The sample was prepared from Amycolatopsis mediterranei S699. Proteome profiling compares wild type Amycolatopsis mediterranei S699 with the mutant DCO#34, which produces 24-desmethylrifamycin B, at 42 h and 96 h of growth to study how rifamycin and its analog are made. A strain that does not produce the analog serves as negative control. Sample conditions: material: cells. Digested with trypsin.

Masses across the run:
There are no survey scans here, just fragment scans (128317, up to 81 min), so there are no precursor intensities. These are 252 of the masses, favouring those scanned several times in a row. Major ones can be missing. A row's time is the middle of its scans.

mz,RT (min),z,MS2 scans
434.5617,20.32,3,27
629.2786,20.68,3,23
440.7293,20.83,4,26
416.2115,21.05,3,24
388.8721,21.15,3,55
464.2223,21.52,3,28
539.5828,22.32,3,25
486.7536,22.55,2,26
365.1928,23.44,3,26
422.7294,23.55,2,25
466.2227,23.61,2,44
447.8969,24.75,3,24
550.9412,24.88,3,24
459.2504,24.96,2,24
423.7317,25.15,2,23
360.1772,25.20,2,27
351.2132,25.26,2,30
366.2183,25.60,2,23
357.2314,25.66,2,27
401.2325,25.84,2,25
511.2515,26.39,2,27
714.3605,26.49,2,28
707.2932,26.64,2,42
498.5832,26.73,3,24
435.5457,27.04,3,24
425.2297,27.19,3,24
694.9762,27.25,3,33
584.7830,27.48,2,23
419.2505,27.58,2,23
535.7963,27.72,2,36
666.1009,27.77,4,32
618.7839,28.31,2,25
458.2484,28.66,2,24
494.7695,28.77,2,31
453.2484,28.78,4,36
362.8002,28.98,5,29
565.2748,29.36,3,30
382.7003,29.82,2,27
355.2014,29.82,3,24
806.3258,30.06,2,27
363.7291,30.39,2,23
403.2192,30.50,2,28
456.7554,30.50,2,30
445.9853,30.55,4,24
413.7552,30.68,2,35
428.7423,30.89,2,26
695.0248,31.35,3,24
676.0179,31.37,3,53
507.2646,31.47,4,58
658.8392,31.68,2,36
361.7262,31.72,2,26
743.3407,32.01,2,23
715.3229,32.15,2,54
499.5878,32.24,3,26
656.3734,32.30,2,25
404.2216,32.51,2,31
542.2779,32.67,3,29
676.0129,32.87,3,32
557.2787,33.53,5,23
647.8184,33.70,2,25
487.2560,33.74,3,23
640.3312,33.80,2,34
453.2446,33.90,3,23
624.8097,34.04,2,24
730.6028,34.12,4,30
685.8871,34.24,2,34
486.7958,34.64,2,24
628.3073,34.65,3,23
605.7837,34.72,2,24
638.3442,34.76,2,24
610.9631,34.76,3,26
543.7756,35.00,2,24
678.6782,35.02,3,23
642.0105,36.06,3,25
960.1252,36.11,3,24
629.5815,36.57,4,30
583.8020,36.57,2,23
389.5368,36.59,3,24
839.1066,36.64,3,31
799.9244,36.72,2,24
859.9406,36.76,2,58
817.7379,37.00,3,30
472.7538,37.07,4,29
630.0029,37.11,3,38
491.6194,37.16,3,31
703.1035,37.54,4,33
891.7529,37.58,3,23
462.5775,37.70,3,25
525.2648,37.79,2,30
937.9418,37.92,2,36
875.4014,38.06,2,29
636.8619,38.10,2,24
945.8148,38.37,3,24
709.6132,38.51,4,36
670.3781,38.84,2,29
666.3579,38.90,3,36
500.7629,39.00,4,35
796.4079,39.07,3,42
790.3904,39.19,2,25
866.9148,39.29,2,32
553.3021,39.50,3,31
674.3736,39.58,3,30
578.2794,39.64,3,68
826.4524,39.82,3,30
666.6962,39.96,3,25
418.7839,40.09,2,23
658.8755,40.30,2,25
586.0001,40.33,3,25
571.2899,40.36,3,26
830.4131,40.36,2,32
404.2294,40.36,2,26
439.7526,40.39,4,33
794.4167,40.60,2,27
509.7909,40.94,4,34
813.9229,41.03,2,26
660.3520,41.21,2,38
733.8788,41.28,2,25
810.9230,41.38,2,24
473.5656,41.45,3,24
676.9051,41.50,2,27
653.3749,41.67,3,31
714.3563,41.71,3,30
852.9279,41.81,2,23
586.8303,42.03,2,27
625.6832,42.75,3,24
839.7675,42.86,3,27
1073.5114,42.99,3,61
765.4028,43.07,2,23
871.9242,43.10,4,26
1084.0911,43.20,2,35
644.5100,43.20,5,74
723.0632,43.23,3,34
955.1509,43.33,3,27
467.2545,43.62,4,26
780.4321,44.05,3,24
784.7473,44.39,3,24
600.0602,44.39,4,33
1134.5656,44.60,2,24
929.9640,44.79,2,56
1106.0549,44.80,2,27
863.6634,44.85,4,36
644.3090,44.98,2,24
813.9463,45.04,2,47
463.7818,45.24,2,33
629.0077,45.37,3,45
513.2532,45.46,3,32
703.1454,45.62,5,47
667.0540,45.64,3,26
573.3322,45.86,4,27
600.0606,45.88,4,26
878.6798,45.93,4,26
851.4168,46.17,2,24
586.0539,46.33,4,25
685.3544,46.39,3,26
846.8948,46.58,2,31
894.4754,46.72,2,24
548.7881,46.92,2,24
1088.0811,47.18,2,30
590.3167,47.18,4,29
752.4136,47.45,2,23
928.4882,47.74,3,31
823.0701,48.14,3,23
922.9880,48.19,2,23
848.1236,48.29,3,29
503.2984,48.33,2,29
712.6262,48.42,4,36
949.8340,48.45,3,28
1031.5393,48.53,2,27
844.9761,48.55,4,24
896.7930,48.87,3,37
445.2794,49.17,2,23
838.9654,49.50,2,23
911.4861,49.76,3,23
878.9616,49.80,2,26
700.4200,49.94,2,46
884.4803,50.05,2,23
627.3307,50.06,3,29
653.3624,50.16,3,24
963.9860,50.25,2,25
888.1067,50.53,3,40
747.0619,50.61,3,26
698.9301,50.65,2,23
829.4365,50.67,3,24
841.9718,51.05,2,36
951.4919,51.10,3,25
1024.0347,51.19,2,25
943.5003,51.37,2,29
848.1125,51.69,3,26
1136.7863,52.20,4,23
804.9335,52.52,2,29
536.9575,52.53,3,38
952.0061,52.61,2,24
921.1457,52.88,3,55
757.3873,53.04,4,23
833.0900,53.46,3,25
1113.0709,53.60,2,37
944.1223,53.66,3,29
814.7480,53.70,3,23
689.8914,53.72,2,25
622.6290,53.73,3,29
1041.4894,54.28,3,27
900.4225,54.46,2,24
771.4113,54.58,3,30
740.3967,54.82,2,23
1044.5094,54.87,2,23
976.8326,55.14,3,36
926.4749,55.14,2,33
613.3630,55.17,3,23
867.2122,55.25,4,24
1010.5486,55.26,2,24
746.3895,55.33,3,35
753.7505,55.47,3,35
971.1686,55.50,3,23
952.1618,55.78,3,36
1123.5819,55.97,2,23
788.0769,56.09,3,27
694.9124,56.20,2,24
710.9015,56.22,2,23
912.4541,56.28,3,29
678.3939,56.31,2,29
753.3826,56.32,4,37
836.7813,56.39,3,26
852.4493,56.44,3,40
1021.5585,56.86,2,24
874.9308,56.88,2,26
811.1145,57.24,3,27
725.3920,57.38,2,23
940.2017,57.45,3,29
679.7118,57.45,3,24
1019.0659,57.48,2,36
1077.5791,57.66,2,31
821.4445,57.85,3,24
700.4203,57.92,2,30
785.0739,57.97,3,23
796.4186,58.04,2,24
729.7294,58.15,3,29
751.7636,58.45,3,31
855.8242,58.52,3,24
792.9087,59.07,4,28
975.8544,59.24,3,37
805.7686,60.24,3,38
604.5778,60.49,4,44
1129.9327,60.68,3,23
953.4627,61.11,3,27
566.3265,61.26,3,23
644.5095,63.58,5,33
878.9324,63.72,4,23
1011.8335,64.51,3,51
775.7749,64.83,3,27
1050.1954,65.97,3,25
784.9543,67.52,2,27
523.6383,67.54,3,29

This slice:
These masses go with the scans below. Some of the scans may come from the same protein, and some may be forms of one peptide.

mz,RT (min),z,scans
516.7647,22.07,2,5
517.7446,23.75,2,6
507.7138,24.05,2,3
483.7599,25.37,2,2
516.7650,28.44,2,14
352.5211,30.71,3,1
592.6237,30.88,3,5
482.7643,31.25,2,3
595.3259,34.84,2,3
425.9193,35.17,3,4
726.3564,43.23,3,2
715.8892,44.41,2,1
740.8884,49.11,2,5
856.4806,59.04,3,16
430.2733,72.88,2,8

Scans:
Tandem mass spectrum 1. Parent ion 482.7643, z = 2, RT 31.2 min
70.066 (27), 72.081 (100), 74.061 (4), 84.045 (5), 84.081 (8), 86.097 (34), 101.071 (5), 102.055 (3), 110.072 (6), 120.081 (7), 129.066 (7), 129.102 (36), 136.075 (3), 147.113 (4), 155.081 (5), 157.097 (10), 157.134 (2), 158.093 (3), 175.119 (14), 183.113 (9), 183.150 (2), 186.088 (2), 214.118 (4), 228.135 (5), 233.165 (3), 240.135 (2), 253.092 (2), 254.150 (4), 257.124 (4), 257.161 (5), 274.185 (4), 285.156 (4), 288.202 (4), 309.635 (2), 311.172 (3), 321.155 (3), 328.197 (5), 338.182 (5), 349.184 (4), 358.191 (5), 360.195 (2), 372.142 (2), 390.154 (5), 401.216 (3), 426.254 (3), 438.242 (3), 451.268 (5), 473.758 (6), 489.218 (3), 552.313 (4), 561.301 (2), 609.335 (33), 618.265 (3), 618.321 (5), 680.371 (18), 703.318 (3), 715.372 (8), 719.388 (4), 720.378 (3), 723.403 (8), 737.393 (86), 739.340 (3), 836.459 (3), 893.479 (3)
Rank 1: AGVGAGTLYR
Conf.: almost certain, 99%
Source protein: TetR family transcriptional regulator (RAM_09525, A0A9R0U7D0)
Peak annotations: [(72.081, "imm. V"), (737.393, "y7"), (129.102, "int. GV-CO"), (86.097, "imm. L/I"), (609.335, "y5"), (680.371, "y6"), (175.119, "y1"), (157.097, "int. GV"), (129.066, "b2"), (473.758, "precursor-H2O++"), (338.182, "y2"), (451.268, "y3"), (228.135, "b3"), (101.071, "a2"), (257.161, "a4"), (552.313, "y4"), (285.156, "b4"), (74.061, "imm. T"), (719.388, "y7-H2O"), (214.118, "int. GVG"), (321.155, "y2-NH3"), (438.242, "y9-H2O++"), (136.075, "imm. Y"), (836.459, "y8"), (158.093, "y1-NH3"), (893.479, "y9"), (360.195, "y7-H2O++"), (186.088, "int. GAG")]
Likely co-fragmented peptide: DHHVEIPGTGEVR/3 at m/z 482.58, with b2 253.092, y2 274.185, b3 390.154, b4 489.218, y5 561.301, b5 618.265, y6 618.321, y7 715.372

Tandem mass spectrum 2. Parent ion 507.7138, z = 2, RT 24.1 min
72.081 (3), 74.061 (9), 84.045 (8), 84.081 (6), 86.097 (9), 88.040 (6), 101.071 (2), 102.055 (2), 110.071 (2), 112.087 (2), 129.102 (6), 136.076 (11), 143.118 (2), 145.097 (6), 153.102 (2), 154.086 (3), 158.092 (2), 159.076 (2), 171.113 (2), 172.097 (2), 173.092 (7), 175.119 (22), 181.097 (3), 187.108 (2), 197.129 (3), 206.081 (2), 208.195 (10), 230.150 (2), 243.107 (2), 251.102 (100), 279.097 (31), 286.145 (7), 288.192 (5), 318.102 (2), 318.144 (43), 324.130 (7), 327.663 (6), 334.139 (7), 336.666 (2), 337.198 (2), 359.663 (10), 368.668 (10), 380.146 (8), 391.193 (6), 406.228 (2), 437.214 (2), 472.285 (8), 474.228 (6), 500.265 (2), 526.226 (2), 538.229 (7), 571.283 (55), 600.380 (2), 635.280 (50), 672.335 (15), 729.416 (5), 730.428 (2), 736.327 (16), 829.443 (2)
Rank 1: DYTPM(+15.99)SER
Conf.: almost certain, 99%
Source protein: Citrate synthase (RAM_43260, A0A9R0P6E0)
Peak annotations: [(251.102, "a2"), (571.283, "y5-CH4SO"), (635.280, "y5"), (318.144, "y5++"), (279.097, "b2"), (175.119, "y1"), (736.327, "y6"), (136.076, "imm. Y"), (368.668, "y6++"), (359.663, "y6-H2O++"), (74.061, "imm. T"), (380.146, "b3"), (84.045, "imm. E-H2O"), (538.229, "y4"), (286.145, "y5-CH4SO++"), (391.193, "y3"), (88.040, "a1"), (474.228, "y4-CH4SO"), (158.092, "y1-NH3"), (112.087, "imm. R-NH3"), (336.666, "y6-CH4SO++"), (102.055, "imm. E")]

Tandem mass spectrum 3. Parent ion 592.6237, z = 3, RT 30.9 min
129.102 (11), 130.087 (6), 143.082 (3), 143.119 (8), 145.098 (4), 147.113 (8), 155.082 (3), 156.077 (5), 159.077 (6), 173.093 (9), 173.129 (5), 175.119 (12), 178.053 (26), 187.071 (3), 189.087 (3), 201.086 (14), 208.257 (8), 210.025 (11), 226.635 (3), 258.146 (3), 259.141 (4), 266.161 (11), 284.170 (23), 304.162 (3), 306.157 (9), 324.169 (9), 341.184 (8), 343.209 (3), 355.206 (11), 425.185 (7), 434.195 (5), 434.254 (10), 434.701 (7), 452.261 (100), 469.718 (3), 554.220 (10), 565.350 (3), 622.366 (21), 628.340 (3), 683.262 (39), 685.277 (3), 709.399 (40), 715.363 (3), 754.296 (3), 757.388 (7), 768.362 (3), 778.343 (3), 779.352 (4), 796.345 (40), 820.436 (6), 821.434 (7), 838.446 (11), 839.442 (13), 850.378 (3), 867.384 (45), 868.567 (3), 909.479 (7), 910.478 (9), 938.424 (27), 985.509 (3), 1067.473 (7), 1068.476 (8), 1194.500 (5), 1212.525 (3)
Rank 1: DATHEELAAESGIPAHK
Conf.: almost certain, 99%
Source protein: RNA polymerase sigma factor (RAM_13050, A0A9R0U819)
Peak annotations: [(452.261, "y4"), (867.384, "b8"), (709.399, "y7"), (796.345, "b7"), (683.262, "b6"), (938.424, "b9"), (284.170, "y2"), (622.366, "y6"), (201.086, "int. AE"), (838.446, "y8"), (266.161, "y2-H2O"), (129.102, "y1-H2O"), (355.206, "y3"), (554.220, "b5"), (434.254, "y4-H2O"), (306.157, "int. PAH"), (173.093, "int. AT"), (147.113, "y1"), (1068.476, "b10 iso1"), (425.185, "b4"), (1067.473, "b10"), (909.479, "y9"), (820.436, "y8-H2O"), (130.087, "y1-NH3"), (159.077, "a2"), (434.195, "b8++"), (145.098, "int. AT-CO"), (187.071, "b2"), (778.343, "b7-H2O"), (226.635, "y4++"), (143.082, "int. AA"), (155.082, "int. AT-H2O"), (565.350, "y5"), (258.146, "int. SGI"), (469.718, "b9++")]

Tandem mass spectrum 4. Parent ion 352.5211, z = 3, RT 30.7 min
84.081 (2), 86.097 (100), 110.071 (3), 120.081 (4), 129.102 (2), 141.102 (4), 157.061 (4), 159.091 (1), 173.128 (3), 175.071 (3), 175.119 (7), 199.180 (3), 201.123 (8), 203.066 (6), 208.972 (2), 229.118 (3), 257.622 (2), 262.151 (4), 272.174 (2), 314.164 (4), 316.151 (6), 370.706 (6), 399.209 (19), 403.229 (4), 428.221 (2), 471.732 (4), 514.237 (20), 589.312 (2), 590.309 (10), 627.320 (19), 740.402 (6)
Rank 1: ISDLLDHSR
Conf.: almost certain, 99%
Source protein: RNA polymerase sigma factor (RAM_13050, A0A9R0U819)
Peak annotations: [(86.097, "imm. L/I"), (514.237, "y4"), (627.320, "y5"), (399.209, "y3"), (201.123, "b2"), (175.119, "y1"), (316.151, "b3"), (740.402, "y6"), (203.066, "int. SD"), (370.706, "y6++"), (314.164, "y5++"), (471.732, "y8++"), (262.151, "y2"), (175.071, "int. SD-CO"), (173.128, "a2"), (110.071, "imm. H"), (229.118, "int. DL"), (428.221, "y7++"), (257.622, "y4++")]

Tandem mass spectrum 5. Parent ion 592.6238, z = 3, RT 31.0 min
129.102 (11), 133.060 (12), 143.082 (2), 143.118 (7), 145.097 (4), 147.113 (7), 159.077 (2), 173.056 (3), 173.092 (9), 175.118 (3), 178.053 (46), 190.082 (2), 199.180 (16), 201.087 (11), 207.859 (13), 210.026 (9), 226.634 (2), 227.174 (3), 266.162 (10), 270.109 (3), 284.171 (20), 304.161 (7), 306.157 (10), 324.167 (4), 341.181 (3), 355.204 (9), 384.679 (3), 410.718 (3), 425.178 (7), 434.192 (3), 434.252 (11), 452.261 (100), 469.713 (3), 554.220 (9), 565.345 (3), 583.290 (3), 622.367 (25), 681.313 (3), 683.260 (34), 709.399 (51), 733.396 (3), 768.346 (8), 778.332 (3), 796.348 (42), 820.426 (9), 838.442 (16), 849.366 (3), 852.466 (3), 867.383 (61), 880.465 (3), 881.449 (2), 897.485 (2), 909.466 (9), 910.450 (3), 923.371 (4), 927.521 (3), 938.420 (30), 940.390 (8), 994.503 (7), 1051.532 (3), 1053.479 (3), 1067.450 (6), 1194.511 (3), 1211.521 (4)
The same precursor as scan 3 and at about the same time. Recurring here: scan 3's y1, y2, y4, y4++, y5, y6, y7 and y8.
Rank 1: DATHEELAAESGIPAHK
Conf.: almost certain, 99%
Source protein: RNA polymerase sigma factor (RAM_13050, A0A9R0U819)
Peak annotations: [(452.261, "y4"), (867.383, "b8"), (709.399, "y7"), (796.348, "b7"), (683.260, "b6"), (938.420, "b9"), (622.367, "y6"), (284.171, "y2"), (838.442, "y8"), (201.087, "int. AE"), (434.252, "y4-H2O"), (129.102, "y1-H2O"), (266.162, "y2-H2O"), (306.157, "int. PAH"), (554.220, "b5"), (820.426, "y8-H2O"), (173.092, "int. AT"), (768.346, "a7"), (425.178, "b4"), (147.113, "y1"), (145.097, "int. AT-CO"), (1211.521, "b12"), (849.366, "b8-H2O"), (778.332, "b7-H2O"), (434.192, "b8++"), (565.345, "y5"), (410.718, "y8-H2O++"), (469.713, "b9++"), (270.109, "b3-H2O"), (159.077, "a2"), (143.082, "int. AA"), (226.634, "y4++")]

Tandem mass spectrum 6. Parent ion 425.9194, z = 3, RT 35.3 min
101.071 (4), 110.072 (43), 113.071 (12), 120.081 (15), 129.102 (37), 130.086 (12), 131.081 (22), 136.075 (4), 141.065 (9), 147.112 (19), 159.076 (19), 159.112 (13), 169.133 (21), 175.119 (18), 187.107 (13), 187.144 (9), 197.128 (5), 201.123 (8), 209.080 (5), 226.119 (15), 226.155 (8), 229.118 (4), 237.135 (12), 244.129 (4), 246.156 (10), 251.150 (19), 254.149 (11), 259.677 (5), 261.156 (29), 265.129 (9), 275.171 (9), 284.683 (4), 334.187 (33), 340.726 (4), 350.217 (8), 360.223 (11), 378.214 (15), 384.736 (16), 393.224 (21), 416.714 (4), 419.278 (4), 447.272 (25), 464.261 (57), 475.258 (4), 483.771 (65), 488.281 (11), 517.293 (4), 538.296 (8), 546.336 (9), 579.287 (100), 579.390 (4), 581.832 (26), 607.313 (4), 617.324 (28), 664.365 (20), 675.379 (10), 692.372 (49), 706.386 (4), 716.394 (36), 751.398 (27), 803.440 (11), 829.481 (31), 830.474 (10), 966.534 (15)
Rank 1: LPVHLVEQVNK
Conf.: almost certain, 99%
Source protein: RNA polymerase sigma factor (RAM_13050, A0A9R0U819)
Peak annotations: [(483.771, "y8++"), (110.072, "imm. H"), (129.102, "y1-H2O"), (716.394, "y6"), (334.187, "int. PVH"), (829.481, "y7"), (261.156, "y2"), (617.324, "y5"), (581.832, "y10++"), (447.272, "b4"), (131.081, "y2++"), (147.112, "y1"), (966.534, "y8"), (130.086, "y1-NH3"), (488.281, "y4"), (360.223, "y3"), (675.379, "int. PVHLVE"), (546.336, "int. PVHLV"), (350.217, "int. VHL"), (419.278, "a4"), (475.258, "y8-NH3++"), (101.071, "imm. Q"), (244.129, "y2-NH3")]
Likely co-fragmented peptide: GTLDAFAR/2 at m/z 425.72, with b2 159.076, y1 175.119, y2 246.156, y3 393.224, y4 464.261, y5 579.287, y6 692.372

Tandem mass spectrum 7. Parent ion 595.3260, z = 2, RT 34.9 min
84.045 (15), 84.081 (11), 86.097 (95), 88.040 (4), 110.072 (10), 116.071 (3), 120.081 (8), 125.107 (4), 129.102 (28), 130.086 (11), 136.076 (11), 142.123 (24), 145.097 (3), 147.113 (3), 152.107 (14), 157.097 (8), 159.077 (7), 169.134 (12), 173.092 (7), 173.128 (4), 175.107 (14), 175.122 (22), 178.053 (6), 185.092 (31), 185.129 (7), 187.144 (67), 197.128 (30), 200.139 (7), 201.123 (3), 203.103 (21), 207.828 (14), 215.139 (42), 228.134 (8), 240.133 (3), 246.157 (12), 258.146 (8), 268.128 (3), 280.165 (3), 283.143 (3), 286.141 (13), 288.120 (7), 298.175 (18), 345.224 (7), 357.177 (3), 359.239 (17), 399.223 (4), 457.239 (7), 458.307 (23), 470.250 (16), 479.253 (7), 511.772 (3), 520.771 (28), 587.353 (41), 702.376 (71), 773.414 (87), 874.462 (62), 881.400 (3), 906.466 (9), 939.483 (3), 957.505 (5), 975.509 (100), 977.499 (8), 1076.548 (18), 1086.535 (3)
Rank 1: LTTTADEVLAR
Conf.: almost certain, 99%
Source protein: TetR family transcriptional regulator (RAM_09525, A0A9R0U7D0)
Peak annotations: [(975.509, "y9"), (86.097, "imm. L/I"), (773.414, "y7"), (702.376, "y6"), (187.144, "a2"), (874.462, "y8"), (215.139, "b2"), (587.353, "y5"), (185.092, "int. TT-H2O"), (197.128, "b2-H2O"), (458.307, "y4"), (203.103, "int. TT"), (298.175, "b3-H2O"), (1076.548, "y10"), (359.239, "y3"), (84.045, "imm. E-H2O"), (175.107, "int. TT-CO"), (246.157, "y2"), (185.129, "int. LA"), (173.092, "int. TA"), (479.253, "y9-H2O++"), (288.120, "int. TAD"), (957.505, "y9-H2O"), (88.040, "imm. D"), (399.223, "b4-H2O"), (145.097, "int. TA-CO")]

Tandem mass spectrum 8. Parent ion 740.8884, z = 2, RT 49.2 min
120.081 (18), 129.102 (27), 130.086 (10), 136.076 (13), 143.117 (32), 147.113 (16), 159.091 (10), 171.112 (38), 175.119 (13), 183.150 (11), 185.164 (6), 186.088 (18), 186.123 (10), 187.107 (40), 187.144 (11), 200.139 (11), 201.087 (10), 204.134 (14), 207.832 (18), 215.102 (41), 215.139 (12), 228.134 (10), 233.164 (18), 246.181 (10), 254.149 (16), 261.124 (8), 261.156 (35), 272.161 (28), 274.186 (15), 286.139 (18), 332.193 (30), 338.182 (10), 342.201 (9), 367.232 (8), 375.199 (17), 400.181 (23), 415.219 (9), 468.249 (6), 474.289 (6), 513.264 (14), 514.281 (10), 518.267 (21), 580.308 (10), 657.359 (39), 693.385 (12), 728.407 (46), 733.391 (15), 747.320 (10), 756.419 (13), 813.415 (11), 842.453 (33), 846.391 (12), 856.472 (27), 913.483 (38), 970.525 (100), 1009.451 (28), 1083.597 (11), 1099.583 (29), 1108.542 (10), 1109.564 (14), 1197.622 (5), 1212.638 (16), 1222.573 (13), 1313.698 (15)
Rank 1: no reliable match

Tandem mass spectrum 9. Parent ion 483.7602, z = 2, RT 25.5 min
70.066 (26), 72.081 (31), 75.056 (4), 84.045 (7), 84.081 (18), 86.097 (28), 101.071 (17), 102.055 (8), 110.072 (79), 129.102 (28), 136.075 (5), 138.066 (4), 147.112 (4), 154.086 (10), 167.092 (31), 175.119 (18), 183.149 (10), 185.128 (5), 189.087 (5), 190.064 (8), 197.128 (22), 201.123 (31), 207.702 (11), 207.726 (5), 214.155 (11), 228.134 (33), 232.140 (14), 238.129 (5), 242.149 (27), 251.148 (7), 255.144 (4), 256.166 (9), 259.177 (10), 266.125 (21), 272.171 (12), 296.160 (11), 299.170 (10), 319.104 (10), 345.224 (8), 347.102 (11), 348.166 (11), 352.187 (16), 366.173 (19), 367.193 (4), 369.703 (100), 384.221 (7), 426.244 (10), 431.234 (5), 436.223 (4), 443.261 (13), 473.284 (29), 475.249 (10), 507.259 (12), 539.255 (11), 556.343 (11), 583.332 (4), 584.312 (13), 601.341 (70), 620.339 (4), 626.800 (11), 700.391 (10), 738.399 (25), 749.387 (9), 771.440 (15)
Rank 1: DLHQQLGR
Conf.: almost certain, 99%
Source protein: RNA polymerase sigma factor (RAM_13050, A0A9R0U819)
Peak annotations: [(369.703, "y6++"), (110.072, "imm. H"), (601.341, "y5"), (201.123, "a2"), (473.284, "y4"), (86.097, "imm. L/I"), (242.149, "int. QL"), (738.399, "y6"), (266.125, "int. HQ"), (366.173, "b3"), (175.119, "y1"), (101.071, "imm. Q"), (232.140, "y2"), (584.312, "y5-NH3"), (214.155, "int. QL-CO"), (348.166, "b3-H2O"), (299.170, "int. QLG"), (475.249, "precursor-NH3++"), (426.244, "y7++"), (345.224, "y3"), (251.148, "int. LH"), (84.045, "imm. Q-NH3"), (238.129, "int. HQ-CO")]

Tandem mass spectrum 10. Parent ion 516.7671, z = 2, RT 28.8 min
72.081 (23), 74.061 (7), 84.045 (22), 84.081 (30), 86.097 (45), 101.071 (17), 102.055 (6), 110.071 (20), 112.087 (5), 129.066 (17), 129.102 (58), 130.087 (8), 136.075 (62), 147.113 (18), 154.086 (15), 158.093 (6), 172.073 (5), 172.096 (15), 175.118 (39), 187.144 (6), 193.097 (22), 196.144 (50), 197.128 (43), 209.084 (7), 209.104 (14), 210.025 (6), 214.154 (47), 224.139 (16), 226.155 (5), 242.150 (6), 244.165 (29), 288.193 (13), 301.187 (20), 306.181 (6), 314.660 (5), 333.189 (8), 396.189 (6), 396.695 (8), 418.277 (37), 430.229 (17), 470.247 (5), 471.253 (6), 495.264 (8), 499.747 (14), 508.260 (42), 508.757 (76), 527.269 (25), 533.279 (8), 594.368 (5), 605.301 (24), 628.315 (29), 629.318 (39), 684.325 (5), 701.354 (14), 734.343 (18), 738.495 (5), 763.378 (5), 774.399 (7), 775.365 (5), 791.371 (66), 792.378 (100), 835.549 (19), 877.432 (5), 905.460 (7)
Rank 1: QIYTGHASR
Conf.: almost certain, 99%
Source protein: Citrate synthase (RAM_43260, A0A9R0P6E0)
Peak annotations: [(791.371, "y7"), (136.075, "imm. Y"), (214.154, "a2"), (86.097, "imm. L/I"), (508.260, "precursor-NH3++"), (175.118, "y1"), (628.315, "y6"), (527.269, "y5"), (84.045, "imm. Q-NH3"), (110.071, "imm. H"), (101.071, "a1"), (224.139, "b2-H2O"), (333.189, "y3"), (74.061, "imm. T"), (158.093, "y1-NH3"), (242.150, "b2"), (396.189, "y7++"), (314.660, "y6++"), (112.087, "imm. R-NH3"), (470.247, "y4")]

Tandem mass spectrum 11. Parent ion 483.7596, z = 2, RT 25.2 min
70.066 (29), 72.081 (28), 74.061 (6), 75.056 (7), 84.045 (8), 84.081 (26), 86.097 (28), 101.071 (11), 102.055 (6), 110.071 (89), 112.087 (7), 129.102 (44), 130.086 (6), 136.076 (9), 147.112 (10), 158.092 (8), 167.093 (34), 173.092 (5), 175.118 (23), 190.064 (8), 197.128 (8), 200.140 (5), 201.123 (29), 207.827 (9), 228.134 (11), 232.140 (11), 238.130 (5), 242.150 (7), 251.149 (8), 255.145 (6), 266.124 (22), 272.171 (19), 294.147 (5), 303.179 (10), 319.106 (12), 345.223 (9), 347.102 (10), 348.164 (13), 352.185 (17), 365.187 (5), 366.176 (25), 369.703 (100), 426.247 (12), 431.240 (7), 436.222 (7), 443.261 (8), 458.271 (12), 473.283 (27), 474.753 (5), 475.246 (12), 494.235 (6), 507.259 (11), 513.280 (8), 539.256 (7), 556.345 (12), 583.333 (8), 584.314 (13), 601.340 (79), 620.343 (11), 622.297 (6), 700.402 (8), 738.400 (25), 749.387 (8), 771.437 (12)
The same precursor as scan 9 and at about the same time. Recurring here: that scan's y1, y2, y3, y4, y5, y6, y6++ and y7++.
Rank 1: DLHQQLGR
Conf.: almost certain, 99%
Source protein: RNA polymerase sigma factor (RAM_13050, A0A9R0U819)
Peak annotations: [(369.703, "y6++"), (110.071, "imm. H"), (601.340, "y5"), (201.123, "a2"), (86.097, "imm. L/I"), (473.283, "y4"), (366.176, "b3"), (738.400, "y6"), (175.118, "y1"), (266.124, "int. HQ"), (584.314, "y5-NH3"), (348.164, "b3-H2O"), (475.246, "precursor-NH3++"), (426.247, "y7++"), (232.140, "y2"), (101.071, "imm. Q"), (345.223, "y3"), (84.045, "imm. Q-NH3"), (251.149, "int. LH"), (158.092, "y1-NH3"), (242.150, "int. QL"), (112.087, "imm. R-NH3"), (494.235, "b4"), (622.297, "b5"), (238.130, "int. HQ-CO"), (474.753, "precursor-H2O++")]

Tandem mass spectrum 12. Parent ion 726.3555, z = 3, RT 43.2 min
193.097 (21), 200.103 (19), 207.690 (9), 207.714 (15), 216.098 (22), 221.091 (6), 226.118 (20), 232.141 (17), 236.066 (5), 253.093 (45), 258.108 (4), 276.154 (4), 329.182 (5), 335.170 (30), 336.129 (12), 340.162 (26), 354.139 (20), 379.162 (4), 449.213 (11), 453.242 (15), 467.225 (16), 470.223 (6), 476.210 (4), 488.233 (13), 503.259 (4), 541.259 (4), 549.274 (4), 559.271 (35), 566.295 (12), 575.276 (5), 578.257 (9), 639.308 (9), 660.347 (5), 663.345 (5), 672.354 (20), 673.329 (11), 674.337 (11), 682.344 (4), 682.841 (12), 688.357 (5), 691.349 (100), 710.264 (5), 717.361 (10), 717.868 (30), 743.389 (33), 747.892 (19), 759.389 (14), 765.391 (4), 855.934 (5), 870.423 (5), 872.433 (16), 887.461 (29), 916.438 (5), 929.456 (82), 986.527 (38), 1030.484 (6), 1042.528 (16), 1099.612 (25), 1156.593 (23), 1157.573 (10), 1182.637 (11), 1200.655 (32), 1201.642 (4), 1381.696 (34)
Rank 1: not identified

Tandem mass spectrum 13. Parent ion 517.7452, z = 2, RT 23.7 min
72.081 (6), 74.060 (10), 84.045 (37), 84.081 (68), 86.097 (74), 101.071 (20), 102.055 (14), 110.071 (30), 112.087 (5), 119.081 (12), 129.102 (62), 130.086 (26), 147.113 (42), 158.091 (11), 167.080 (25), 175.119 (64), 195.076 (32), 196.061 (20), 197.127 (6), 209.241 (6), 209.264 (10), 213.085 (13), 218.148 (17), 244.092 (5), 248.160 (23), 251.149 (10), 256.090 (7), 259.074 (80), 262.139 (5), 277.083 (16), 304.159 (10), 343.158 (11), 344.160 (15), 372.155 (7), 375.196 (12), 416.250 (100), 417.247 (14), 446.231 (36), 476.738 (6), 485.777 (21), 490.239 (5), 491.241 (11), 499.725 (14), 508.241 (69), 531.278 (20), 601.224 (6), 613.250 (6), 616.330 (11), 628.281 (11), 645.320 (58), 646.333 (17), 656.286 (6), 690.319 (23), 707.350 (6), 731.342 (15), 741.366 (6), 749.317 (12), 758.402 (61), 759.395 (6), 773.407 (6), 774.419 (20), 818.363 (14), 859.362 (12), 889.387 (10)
Rank 1: EM(+15.99)INDPATK
Conf.: almost certain, 99%
Source protein: Citrate synthase (RAM_43260, A0A9R0P6E0)
Peak annotations: [(416.250, "y4"), (259.074, "b2-H2O"), (86.097, "imm. L/I"), (84.081, "imm. K-NH3"), (129.102, "y1-H2O"), (758.402, "y7"), (645.320, "y6"), (147.113, "y1"), (84.045, "imm. E-H2O"), (130.086, "y1-NH3"), (248.160, "y2"), (531.278, "y5"), (277.083, "b2"), (102.055, "a1"), (213.085, "b2-CH4SO"), (343.158, "int. IND"), (74.060, "imm. T"), (372.155, "b3-H2O"), (601.224, "b5-H2O")]

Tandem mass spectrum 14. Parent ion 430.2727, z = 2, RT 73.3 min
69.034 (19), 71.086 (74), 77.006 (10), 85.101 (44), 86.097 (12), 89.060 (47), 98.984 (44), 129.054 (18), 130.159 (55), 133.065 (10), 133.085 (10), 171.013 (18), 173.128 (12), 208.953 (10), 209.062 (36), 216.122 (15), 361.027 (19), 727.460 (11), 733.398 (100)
Rank 1: unassigned

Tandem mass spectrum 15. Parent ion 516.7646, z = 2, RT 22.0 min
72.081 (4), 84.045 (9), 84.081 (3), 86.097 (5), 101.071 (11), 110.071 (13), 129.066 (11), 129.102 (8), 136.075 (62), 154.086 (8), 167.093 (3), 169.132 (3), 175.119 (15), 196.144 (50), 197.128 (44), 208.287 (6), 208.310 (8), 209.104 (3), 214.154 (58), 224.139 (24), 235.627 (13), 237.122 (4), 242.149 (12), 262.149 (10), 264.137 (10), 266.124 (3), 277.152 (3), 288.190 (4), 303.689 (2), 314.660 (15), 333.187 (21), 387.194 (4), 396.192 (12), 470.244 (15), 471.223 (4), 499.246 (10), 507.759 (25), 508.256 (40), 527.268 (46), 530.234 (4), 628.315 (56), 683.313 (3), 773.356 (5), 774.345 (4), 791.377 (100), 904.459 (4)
Same precursor as scan 10, but 7 min earlier. The peaks in common include scan 10's y1, y3, y4, y5, y6, y6++, y7 and y7++.
Rank 1: QIYTGHASR
Conf.: almost certain, 99%
Source protein: Citrate synthase (RAM_43260, A0A9R0P6E0)
Peak annotations: [(791.377, "y7"), (136.075, "imm. Y"), (214.154, "a2"), (628.315, "y6"), (527.268, "y5"), (508.256, "precursor-NH3++"), (507.759, "precursor-H2O++"), (224.139, "b2-H2O"), (333.187, "y3"), (470.244, "y4"), (314.660, "y6++"), (175.119, "y1"), (235.627, "y4++"), (110.071, "imm. H"), (396.192, "y7++"), (242.149, "b2"), (101.071, "a1"), (262.149, "y2"), (264.137, "y5++"), (84.045, "imm. Q-NH3"), (86.097, "imm. L/I"), (904.459, "y8"), (774.345, "y7-NH3"), (209.104, "int. HA"), (266.124, "int. GHA"), (683.313, "b6-NH3"), (277.152, "int. IY")]

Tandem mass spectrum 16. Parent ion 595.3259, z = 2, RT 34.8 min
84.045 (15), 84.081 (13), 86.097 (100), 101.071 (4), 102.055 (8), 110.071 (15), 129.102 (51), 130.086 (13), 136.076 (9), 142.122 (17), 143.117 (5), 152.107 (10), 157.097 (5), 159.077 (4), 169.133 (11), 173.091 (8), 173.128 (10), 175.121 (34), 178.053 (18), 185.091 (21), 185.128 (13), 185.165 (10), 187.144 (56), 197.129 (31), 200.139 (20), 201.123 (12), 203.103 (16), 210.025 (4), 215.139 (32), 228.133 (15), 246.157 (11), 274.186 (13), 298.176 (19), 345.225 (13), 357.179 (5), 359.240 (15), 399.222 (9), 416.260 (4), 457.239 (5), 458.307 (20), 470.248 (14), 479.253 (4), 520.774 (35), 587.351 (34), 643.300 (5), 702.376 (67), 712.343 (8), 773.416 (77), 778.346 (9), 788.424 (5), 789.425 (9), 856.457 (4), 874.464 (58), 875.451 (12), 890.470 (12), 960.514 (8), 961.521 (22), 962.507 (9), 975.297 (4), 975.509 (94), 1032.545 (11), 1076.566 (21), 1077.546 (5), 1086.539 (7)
The same precursor as scan 7 and at about the same time. Recurring here: that scan's y3, y4, y5, y6, y7, y8, y9 and y10.
Rank 1: LTTTADEVLAR
Conf.: almost certain, 99%
Source protein: TetR family transcriptional regulator (RAM_09525, A0A9R0U7D0)
Peak annotations: [(86.097, "imm. L/I"), (975.509, "y9"), (773.416, "y7"), (702.376, "y6"), (874.464, "y8"), (187.144, "a2"), (175.121, "y1"), (587.351, "y5"), (215.139, "b2"), (197.129, "b2-H2O"), (1076.566, "y10"), (185.091, "int. TT-H2O"), (458.307, "y4"), (298.176, "b3-H2O"), (203.103, "int. TT"), (359.240, "y3"), (84.045, "imm. E-H2O"), (185.128, "int. LA"), (246.157, "y2"), (399.222, "b4-H2O"), (173.091, "int. TA"), (102.055, "imm. E"), (479.253, "y9-H2O++"), (856.457, "y8-H2O")]

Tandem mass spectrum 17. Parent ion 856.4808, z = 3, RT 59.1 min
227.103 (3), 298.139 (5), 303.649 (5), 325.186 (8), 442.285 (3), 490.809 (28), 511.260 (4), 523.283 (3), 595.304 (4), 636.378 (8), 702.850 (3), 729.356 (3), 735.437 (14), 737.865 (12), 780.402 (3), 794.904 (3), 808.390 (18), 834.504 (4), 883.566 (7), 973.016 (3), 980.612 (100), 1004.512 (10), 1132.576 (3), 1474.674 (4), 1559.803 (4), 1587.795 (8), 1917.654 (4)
Rank 1: no peptide assigned

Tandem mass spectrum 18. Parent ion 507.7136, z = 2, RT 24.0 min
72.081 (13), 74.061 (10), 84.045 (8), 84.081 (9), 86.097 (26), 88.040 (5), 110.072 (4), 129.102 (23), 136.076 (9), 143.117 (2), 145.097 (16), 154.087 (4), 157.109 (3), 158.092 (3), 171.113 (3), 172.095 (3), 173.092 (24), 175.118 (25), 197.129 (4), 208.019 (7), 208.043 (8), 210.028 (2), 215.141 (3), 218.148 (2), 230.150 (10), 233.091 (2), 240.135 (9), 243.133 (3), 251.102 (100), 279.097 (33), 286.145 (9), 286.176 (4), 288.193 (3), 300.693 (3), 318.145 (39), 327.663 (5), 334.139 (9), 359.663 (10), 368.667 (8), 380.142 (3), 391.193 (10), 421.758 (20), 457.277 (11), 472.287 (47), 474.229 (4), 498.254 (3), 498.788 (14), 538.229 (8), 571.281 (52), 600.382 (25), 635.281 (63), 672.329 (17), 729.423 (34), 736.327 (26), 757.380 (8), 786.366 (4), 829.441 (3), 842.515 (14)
Same precursor as scan 2 and at about the same time. Recurring here: scan 2's b3, y1, y3, y4, y5, y5++, y6 and y6++.
Rank 1: DYTPM(+15.99)SER
Conf.: almost certain, 99%
Source protein: Citrate synthase (RAM_43260, A0A9R0P6E0)
Peak annotations: [(251.102, "a2"), (635.281, "y5"), (571.281, "y5-CH4SO"), (318.145, "y5++"), (279.097, "b2"), (736.327, "y6"), (175.118, "y1"), (672.329, "y6-CH4SO"), (74.061, "imm. T"), (359.663, "y6-H2O++"), (391.193, "y3"), (286.145, "y5-CH4SO++"), (136.076, "imm. Y"), (84.045, "imm. E-H2O"), (368.667, "y6++"), (538.229, "y4"), (88.040, "a1"), (474.229, "y4-CH4SO"), (380.142, "b3"), (157.109, "y1-H2O"), (158.092, "y1-NH3")]
Likely co-fragmented peptide: TALEKPVTR/2 at m/z 507.80, with b2 173.092, b3 286.176, y4 472.287, y5 600.382, y6 729.423

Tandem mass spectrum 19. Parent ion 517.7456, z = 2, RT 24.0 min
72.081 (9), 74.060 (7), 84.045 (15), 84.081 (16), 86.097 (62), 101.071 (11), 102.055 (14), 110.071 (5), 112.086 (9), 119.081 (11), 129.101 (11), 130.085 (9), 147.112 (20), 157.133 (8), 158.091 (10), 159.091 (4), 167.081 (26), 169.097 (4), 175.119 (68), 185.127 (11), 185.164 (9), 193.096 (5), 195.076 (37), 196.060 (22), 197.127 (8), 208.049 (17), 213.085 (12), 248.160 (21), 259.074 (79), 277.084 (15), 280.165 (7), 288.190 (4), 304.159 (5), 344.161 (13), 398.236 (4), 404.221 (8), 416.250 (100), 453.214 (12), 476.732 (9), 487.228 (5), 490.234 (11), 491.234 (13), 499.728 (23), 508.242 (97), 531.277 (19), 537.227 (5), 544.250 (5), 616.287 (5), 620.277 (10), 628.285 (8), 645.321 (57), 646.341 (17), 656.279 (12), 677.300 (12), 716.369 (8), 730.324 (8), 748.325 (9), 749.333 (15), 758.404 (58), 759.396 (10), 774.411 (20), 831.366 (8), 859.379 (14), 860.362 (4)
Same precursor as scan 13 and at about the same time. The peaks in common include scan 13's b2, y1, y2, y4, y5, y6 and y7.
Rank 1: EM(+15.99)INDPATK
Conf.: almost certain, 99%
Source protein: Citrate synthase (RAM_43260, A0A9R0P6E0)
Peak annotations: [(416.250, "y4"), (259.074, "b2-H2O"), (86.097, "imm. L/I"), (758.404, "y7"), (645.321, "y6"), (248.160, "y2"), (147.112, "y1"), (531.277, "y5"), (84.081, "imm. K-NH3"), (277.084, "b2"), (84.045, "imm. E-H2O"), (102.055, "a1"), (213.085, "b2-CH4SO"), (129.101, "y1-H2O"), (130.085, "y1-NH3"), (74.060, "imm. T"), (398.236, "y4-H2O")]

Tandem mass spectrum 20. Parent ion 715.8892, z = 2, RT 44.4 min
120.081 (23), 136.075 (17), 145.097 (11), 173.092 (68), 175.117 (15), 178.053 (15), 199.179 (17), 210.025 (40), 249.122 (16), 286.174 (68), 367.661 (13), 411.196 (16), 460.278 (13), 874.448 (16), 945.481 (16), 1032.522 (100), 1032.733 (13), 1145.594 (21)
Rank 1: TALLSAADEVELAK
Conf.: highly likely, 90%
Source protein: RNA polymerase sigma factor (RAM_13050, A0A9R0U819)
Peak annotations: [(1032.522, "y10"), (286.174, "b3"), (173.092, "b2"), (1145.594, "y11"), (874.448, "y8"), (945.481, "y9"), (460.278, "y4"), (145.097, "a2")]

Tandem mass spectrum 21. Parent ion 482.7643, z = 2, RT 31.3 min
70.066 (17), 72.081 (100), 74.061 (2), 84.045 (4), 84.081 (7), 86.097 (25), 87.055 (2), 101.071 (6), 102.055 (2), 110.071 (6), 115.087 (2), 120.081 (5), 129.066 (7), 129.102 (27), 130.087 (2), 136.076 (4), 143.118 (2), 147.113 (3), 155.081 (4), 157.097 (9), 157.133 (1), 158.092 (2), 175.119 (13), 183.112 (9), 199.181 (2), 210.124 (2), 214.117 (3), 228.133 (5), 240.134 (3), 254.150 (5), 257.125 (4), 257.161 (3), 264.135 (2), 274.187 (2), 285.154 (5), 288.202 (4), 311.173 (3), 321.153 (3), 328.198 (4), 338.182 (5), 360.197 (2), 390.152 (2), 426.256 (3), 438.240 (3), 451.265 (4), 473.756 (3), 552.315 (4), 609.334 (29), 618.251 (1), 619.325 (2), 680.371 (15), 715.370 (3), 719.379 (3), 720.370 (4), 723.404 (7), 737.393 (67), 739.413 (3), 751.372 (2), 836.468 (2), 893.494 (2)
The same precursor as scan 1 and at about the same time. Recurring here: that scan's y1, y2, y3, y4, y5, y6, y7 and y8.
Rank 1: AGVGAGTLYR
Conf.: almost certain, 99%
Source protein: TetR family transcriptional regulator (RAM_09525, A0A9R0U7D0)
Peak annotations: [(72.081, "imm. V"), (737.393, "y7"), (609.334, "y5"), (129.102, "int. GV-CO"), (86.097, "imm. L/I"), (680.371, "y6"), (175.119, "y1"), (157.097, "int. GV"), (129.066, "b2"), (101.071, "a2"), (285.154, "b4"), (228.133, "b3"), (338.182, "y2"), (552.315, "y4"), (451.265, "y3"), (136.076, "imm. Y"), (720.370, "y7-NH3"), (257.161, "a4"), (719.379, "y7-H2O"), (214.117, "int. GVG"), (473.756, "precursor-H2O++"), (321.153, "y2-NH3"), (438.240, "y9-H2O++"), (74.061, "imm. T"), (836.468, "y8"), (158.092, "y1-NH3"), (210.124, "b3-H2O"), (360.197, "y7-H2O++")]

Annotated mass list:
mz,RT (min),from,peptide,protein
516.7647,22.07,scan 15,QIYTGHASR,Citrate synthase (A0A9R0P6E0)
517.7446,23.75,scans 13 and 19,EM(+15.99)INDPATK,Citrate synthase (A0A9R0P6E0)
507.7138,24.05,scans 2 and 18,DYTPM(+15.99)SER,Citrate synthase (A0A9R0P6E0)
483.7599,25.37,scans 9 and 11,DLHQQLGR,RNA polymerase sigma factor (A0A9R0U819)
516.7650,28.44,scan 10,QIYTGHASR,Citrate synthase (A0A9R0P6E0)
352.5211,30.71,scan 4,ISDLLDHSR,RNA polymerase sigma factor (A0A9R0U819)
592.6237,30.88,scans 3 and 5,DATHEELAAESGIPAHK,RNA polymerase sigma factor (A0A9R0U819)
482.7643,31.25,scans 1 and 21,AGVGAGTLYR,TetR family transcriptional regulator (A0A9R0U7D0)
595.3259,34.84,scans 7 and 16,LTTTADEVLAR,TetR family transcriptional regulator (A0A9R0U7D0)
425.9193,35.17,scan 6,LPVHLVEQVNK,RNA polymerase sigma factor (A0A9R0U819)
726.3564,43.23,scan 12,unlabelled,-
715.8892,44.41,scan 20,TALLSAADEVELAK,RNA polymerase sigma factor (A0A9R0U819)
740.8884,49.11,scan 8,unlabelled,-
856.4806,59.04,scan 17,unlabelled,-
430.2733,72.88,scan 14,unlabelled,-

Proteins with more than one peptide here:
- Scans 1, 7, 16 and 21: 2 peptides of TetR family transcriptional regulator (RAM_09525, A0A9R0U7D0). These scans cover residues 43-52 and 72-82 of its 191 residues.
- Scans 2, 10, 13, 15, 18 and 19: 3 peptides of Citrate synthase (RAM_43260, A0A9R0P6E0). These scans cover residues 408-416 and 422-438 of its 438 residues.
- Scans 3, 4, 5, 6, 9, 11 and 20: 5 peptides of RNA polymerase sigma factor (RAM_13050, A0A9R0U819). These scans cover residues 31-44, 157-167 and 174-207 of its 317 residues.